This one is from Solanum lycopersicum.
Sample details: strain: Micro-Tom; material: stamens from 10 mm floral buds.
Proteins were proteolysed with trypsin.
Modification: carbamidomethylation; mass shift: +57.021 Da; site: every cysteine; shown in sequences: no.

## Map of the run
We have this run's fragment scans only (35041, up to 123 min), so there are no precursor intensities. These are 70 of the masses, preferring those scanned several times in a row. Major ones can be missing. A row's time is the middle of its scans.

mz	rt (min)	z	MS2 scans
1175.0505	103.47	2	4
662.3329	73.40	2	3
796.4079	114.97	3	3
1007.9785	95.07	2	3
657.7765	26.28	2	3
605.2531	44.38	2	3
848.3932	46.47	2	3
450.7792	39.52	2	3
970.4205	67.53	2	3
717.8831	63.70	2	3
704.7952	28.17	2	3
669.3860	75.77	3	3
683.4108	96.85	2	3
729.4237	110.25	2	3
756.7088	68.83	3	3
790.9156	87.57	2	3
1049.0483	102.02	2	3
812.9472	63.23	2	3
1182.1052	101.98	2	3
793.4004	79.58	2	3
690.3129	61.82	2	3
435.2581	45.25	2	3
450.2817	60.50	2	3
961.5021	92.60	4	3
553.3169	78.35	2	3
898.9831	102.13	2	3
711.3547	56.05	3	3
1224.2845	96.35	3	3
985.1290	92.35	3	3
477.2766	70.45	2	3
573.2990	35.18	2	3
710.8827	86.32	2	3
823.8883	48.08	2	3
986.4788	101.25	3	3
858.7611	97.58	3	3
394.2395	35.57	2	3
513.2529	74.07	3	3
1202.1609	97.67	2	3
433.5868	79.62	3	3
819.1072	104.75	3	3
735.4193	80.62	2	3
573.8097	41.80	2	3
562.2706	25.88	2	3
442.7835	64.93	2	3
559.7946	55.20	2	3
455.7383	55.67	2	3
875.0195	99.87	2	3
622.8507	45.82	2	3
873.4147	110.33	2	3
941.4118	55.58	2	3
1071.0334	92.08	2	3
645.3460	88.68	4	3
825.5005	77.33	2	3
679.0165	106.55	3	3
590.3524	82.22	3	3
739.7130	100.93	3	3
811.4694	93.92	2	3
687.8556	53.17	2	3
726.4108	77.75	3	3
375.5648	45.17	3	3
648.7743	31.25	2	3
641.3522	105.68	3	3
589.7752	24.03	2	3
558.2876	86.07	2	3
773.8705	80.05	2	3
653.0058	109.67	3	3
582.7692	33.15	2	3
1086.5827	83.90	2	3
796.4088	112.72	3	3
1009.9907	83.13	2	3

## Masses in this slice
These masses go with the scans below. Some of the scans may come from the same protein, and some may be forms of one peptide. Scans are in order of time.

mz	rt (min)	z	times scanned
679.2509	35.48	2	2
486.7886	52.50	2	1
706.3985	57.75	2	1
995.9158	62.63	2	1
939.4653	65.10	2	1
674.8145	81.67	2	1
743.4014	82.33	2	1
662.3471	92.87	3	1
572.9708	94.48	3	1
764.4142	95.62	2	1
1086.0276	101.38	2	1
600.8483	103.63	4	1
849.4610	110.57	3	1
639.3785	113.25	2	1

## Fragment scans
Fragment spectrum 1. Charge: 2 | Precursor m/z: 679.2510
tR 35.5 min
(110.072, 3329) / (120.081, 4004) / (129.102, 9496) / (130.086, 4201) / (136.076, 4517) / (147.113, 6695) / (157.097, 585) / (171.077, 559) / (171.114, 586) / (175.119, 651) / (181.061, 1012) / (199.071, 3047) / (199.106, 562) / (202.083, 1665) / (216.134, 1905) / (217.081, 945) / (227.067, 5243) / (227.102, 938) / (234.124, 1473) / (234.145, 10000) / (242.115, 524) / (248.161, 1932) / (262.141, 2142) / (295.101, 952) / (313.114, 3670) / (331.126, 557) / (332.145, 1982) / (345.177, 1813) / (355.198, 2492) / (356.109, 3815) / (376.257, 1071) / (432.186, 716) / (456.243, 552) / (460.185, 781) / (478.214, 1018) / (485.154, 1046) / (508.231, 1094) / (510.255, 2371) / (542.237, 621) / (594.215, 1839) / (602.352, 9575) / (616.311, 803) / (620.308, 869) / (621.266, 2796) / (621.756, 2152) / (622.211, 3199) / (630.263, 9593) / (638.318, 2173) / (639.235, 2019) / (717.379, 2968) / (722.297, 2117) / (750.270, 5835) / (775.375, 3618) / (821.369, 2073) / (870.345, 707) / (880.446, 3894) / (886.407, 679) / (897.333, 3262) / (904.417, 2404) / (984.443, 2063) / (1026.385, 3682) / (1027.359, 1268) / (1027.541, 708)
Match: no confident match

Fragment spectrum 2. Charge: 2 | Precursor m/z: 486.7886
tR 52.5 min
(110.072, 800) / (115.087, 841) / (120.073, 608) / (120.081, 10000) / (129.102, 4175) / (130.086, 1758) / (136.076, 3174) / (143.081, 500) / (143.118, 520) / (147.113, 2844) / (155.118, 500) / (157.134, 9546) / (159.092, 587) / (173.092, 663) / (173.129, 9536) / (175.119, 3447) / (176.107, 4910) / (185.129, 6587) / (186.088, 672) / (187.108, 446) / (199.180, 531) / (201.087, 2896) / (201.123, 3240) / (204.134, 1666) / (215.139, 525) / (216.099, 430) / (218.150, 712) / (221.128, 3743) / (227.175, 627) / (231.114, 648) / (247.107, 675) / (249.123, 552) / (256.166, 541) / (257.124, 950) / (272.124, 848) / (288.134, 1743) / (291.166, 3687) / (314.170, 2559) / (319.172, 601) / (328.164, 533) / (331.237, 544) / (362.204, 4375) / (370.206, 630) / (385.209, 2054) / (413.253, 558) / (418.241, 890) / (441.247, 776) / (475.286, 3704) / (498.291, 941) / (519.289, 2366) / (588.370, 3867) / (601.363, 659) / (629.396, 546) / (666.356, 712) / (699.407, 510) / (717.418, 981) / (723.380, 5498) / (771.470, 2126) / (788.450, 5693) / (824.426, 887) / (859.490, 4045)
Match: LAAELLASGK (confidence 0.99)
Matched peaks:
a2 157.134
b2 185.129
y8 788.450
y4 362.204
y1-18 129.102
y9 859.490
y6 588.370
y5 475.286
y3 291.166
AE internal 201.087
y1 147.113
AEL internal 314.170
b4 385.209
y1-17 130.086
y2 204.134
y7 717.418
b5 498.291
AAE internal 272.124
AA-28 internal 115.087
AE-28 internal 173.092
LL internal 227.175
b3 256.166
LL-28 internal 199.180
y7-18 699.407
AA internal 143.081
y2-17 187.108
ASG internal 216.099
Likely also present: FTGFTVSGR [z=2] - y1 175.119, b2 249.123, y3 319.172, y4 418.241, y5 519.289, y6 666.356, y7 723.380, y8 824.426

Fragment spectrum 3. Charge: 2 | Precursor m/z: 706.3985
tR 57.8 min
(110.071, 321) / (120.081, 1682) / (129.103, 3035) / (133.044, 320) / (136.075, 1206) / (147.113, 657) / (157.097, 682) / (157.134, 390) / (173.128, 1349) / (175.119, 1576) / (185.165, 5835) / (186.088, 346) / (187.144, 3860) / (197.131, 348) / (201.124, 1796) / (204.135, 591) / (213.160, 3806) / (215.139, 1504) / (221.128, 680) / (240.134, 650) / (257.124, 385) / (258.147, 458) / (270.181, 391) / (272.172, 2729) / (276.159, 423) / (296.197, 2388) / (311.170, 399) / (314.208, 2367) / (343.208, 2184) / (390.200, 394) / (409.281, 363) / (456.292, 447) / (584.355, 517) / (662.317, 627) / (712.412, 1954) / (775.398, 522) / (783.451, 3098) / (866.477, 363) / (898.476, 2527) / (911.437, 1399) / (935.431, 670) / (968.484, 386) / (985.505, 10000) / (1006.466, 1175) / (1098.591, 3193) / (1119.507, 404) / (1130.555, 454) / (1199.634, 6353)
Match: IVTISDAQQIAPR (confidence 0.99)
Matched peaks:
y9 985.505
y11 1199.634
a2 185.165
TI-28 internal 187.144
b2 213.160
y10 1098.591
y7 783.451
y2 272.172
y8 898.476
b3-18 296.197
b3 314.208
y3 343.208
y6 712.412
VT internal 201.124
y1 175.119
TI internal 215.139
VT-28 internal 173.128
y5 584.355
y4 456.292
y9-17 968.484
QQ internal 257.124
b4-18 409.281
TI-18 internal 197.131

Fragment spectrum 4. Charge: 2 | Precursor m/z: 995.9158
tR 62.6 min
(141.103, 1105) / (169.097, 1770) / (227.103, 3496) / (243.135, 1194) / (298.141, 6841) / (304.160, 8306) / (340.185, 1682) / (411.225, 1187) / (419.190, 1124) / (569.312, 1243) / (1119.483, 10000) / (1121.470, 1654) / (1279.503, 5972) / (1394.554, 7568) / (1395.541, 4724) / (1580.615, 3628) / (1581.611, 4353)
Match: APELWDCPSQCDIDER (confidence 0.99)
Matched peaks:
y9 1119.483
y2 304.160
y11 1394.554
b3 298.141
y10 1279.503
y12 M+1 1581.611
y12 1580.615
PE internal 227.103
b2 169.097
PEL internal 340.185
EL internal 243.135
b4 411.225
y3 419.190
a2 141.103

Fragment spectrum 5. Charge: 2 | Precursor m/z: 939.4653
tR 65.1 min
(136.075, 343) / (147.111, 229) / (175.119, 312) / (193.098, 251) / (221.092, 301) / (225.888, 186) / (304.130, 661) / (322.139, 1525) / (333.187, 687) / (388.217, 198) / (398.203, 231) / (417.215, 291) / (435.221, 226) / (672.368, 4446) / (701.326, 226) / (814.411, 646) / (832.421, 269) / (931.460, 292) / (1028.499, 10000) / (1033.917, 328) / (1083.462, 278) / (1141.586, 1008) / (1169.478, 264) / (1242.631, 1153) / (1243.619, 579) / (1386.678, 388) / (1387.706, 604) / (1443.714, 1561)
Match: GYTLGGSTLPGSDPIEASR (confidence 0.99)
Matched peaks:
y10 1028.499
y6 672.368
y15 1443.714
b3 322.139
y12 1242.631
y11 1141.586
y3 333.187
b3-18 304.130
y14 1386.678
immonium Y 136.075
y1 175.119
b2 221.092
b4-18 417.215
b9-18 832.421
a2 193.098
b4 435.221

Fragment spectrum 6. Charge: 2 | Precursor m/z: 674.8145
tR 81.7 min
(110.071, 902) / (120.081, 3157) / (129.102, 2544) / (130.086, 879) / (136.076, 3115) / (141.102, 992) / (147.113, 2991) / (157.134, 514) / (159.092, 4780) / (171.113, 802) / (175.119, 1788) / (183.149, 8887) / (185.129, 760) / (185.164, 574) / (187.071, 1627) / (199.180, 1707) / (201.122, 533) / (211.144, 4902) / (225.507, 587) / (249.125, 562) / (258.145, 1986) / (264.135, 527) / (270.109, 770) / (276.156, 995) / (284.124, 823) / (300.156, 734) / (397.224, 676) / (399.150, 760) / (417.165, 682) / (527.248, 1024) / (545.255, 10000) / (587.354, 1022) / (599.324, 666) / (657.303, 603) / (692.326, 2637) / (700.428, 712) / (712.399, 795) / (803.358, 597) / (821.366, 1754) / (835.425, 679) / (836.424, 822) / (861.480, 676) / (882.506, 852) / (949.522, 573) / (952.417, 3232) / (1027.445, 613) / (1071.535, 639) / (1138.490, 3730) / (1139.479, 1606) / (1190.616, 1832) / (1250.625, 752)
Match: PLWMEFPGDEK (confidence 0.90)
Matched peaks:
y5 545.255
a2 183.149
b2 211.144
immonium W 159.092
y9 1138.490
y8 952.417
immonium F 120.081
y1 147.113
y6 692.326
y1-18 129.102
y2-18 258.145
y7 821.366
y5-18 527.248
y2 276.156
y1-17 130.086
PGD internal 270.109
PGDE internal 399.150
b3 397.224
b5 657.303
y7-18 803.358

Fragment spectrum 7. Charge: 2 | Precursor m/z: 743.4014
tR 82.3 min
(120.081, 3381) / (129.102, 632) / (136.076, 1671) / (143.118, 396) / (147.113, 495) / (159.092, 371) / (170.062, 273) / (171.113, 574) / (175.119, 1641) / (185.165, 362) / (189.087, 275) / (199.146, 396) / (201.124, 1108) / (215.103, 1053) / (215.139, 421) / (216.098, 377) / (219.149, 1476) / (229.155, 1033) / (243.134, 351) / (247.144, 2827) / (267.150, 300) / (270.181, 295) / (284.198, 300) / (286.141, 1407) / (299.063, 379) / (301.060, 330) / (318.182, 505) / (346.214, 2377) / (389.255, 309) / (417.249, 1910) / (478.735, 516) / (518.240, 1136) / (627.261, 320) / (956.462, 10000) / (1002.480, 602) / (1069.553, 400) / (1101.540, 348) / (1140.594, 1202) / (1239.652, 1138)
Match: FVVAIPNNLPMDR (confidence 0.99)
Matched peaks:
y8 956.462
immonium F 120.081
b2 247.144
b3 346.214
b4 417.249
y1 175.119
a2 219.149
y10 1140.594
y11 1239.652
y4 518.240
VA internal 171.113
y8^2 478.735
y9 1069.553
VA-28 internal 143.118
VV internal 199.146
a4 389.255
VAI internal 284.198
VVA internal 270.181

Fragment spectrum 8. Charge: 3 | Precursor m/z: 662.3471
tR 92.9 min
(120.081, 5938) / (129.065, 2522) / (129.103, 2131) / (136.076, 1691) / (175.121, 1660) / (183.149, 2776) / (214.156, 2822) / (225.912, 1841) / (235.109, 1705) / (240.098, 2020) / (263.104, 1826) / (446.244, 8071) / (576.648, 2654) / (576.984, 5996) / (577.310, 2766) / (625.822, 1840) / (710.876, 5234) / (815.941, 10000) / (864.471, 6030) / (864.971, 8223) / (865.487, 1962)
Match: EQPPLAVLMDFGSTRPAR (confidence 0.90)
Matched peaks:
y15^2 815.941
y16^2 M+1 864.971
y8^2 446.244
y16^2 864.471
immonium F 120.081
y13^2 710.876
y16^3 576.648
b2-18 240.098
y11^2 625.822
DF internal 263.104
DF-28 internal 235.109
y1 175.121

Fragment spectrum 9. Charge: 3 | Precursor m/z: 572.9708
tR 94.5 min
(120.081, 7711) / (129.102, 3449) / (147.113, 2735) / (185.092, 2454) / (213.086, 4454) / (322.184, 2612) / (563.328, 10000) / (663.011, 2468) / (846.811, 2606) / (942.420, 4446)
Match: KEFFSTSDVLQIFR (confidence 0.60)
Matched peaks:
y4 563.328
immonium F 120.081
b8 942.420
y2 322.184

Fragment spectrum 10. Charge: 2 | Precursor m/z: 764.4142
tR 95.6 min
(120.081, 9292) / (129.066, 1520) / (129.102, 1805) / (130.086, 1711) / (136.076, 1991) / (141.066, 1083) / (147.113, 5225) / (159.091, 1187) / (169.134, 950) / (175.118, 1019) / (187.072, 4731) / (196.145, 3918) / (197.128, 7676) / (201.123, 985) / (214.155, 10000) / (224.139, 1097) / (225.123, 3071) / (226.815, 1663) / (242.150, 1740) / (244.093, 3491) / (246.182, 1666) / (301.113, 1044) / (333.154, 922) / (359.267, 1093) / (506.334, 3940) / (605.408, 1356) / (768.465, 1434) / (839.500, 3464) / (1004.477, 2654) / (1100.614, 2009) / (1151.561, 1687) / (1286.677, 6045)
Match: QLGEGGFAYVFLVK (confidence 0.99)
Matched peaks:
a2 214.155
immonium F 120.081
y12 1286.677
y1 147.113
GE internal 187.072
y4 506.334
GEG internal 244.093
y7 839.500
b2-17 225.123
b10-18 1004.477
y10 1100.614
immonium Y 136.076
y1-18 129.102
b2 242.150
y1-17 130.086
b11-18 1151.561
y2 246.182
y6 768.465
y5 605.408
b2-18 224.139
y3 359.267
GEGG internal 301.113
GGFA internal 333.154

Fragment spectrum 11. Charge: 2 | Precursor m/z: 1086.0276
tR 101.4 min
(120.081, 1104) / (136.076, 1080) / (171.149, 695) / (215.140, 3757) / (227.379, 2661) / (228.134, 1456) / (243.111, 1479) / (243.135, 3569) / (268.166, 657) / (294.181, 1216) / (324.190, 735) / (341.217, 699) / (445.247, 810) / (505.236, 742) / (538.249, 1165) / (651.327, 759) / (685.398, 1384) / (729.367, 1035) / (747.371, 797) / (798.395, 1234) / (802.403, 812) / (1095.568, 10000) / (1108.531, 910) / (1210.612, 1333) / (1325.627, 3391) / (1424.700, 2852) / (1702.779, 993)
Match: EIVQNYVDDPSLFLEDFK (confidence 0.99)
Matched peaks:
y9 1095.568
a2 215.140
b2 243.135
y11 1325.627
y12 1424.700
QN internal 243.111
VQ internal 228.134
y10 1210.612
y6 798.395
y2 294.181
y4 538.249
immonium F 120.081
immonium Y 136.076
b6-18 729.367
PSLF internal 445.247
b6 747.371
y5 651.327
VQNY internal 505.236
b3-18 324.190
IVQ internal 341.217

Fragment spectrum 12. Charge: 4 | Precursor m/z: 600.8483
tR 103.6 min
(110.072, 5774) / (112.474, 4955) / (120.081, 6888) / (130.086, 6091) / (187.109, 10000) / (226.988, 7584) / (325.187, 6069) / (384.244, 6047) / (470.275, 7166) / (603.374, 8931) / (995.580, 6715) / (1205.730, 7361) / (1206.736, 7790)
Match: VSSLFSHPNLLPLLDHAIISVK (confidence 0.60)
Matched peaks:
b2 187.109
y11^2 603.374
y11 M+1 1206.736
y11 1205.730
immonium F 120.081
y1-17 130.086
PNL internal 325.187
y7^2 384.244
immonium H 110.072

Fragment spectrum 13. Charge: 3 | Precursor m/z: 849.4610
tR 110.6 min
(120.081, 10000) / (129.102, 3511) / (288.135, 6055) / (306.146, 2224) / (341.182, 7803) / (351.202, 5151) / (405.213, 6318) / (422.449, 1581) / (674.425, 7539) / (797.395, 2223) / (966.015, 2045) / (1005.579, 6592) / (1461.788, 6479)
Match: GTFVIVGAPDKPMDLPSFPLIFGK (confidence 0.90)
Matched peaks:
immonium F 120.081
PDK internal 341.182
y6 674.425
y9 1005.579
y13 1461.788
b4 405.213
b3-18 288.135
y3 351.202
y1-18 129.102
b3 306.146

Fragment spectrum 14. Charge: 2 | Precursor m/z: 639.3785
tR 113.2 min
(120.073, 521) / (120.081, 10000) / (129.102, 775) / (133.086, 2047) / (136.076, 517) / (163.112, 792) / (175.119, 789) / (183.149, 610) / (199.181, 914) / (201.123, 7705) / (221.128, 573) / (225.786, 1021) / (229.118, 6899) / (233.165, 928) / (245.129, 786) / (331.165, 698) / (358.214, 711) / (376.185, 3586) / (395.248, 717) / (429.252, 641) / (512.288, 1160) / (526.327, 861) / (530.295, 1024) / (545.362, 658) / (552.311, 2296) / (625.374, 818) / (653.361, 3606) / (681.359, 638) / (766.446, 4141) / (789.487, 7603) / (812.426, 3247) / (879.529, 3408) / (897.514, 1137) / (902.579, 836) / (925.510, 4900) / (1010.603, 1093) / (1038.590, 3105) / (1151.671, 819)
Match: DLFLPFIATLK (confidence 0.70)
Matched peaks:
immonium F 120.081
a2 201.123
y7 789.487
b2 229.118
b3 376.185
PFIAT internal 530.295
y8 902.579
PF internal 245.129
y1-18 129.102
y7^2 395.248
FLP internal 358.214
y5 545.362
PFIA internal 429.252

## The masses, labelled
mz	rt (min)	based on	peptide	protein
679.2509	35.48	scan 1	unknown	-
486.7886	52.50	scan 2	LAAELLASGK	Rhomboid-like protein 19 (A0A3Q7G0L3)
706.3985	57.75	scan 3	IVTISDAQQIAPR	AAA+ ATPase domain-containing protein (A0A3Q7HZV6)
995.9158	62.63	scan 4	APELWDCPSQCDIDER	non-specific serine/threonine protein kinase (A0A3Q7FSL4)
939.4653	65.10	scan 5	GYTLGGSTLPGSDPIEASR	Rhomboid-like protein 19 (A0A3Q7G0L3)
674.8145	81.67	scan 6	PLWMEFPGDEK	-
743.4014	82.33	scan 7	FVVAIPNNLPMDR	Enoyl reductase (ER) domain-containing protein (A0A3Q7FMR9)
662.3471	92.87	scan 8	EQPPLAVLMDFGSTRPAR	non-specific serine/threonine protein kinase (A0A3Q7FSL4)
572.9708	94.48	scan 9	KEFFSTSDVLQIFR (uncertain)	non-specific serine/threonine protein kinase (A0A3Q7FSL4), if the peptide is right
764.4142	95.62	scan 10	QLGEGGFAYVFLVK	non-specific serine/threonine protein kinase (A0A3Q7FSL4)
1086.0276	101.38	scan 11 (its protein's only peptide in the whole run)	EIVQNYVDDPSLFLEDFK	Peroxidase (A0A3Q7EEQ4) (rests on one peptide)
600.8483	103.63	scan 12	VSSLFSHPNLLPLLDHAIISVK (uncertain)	a variant or close relative of non-specific serine/threonine protein kinase (A0A3Q7FSL4), if the peptide is right
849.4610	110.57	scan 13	GTFVIVGAPDKPMDLPSFPLIFGK	Enoyl reductase (ER) domain-containing protein (A0A3Q7FMR9)
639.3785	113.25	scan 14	DLFLPFIATLK (uncertain)	AAA+ ATPase domain-containing protein (A0A3Q7HZV6), if the peptide is right

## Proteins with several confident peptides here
- Scans 2 and 5: 2 peptides of Rhomboid-like protein 19 (LOC101259931, A0A3Q7G0L3). These scans cover residues 249-267 and 280-289 of its 302 residues.
- Scans 4, 8 and 10: 3 peptides of non-specific serine/threonine protein kinase (LOC101265629, A0A3Q7FSL4). These scans cover residues 33-46, 196-213 and 239-254 of its 342 residues. Scans 9 and 12 may belong here too.
- Scans 7 and 13: 2 peptides of Enoyl reductase (ER) domain-containing protein (LOC101249426, A0A3Q7FMR9). These scans cover residues 147-159 and 272-295 of its 360 residues.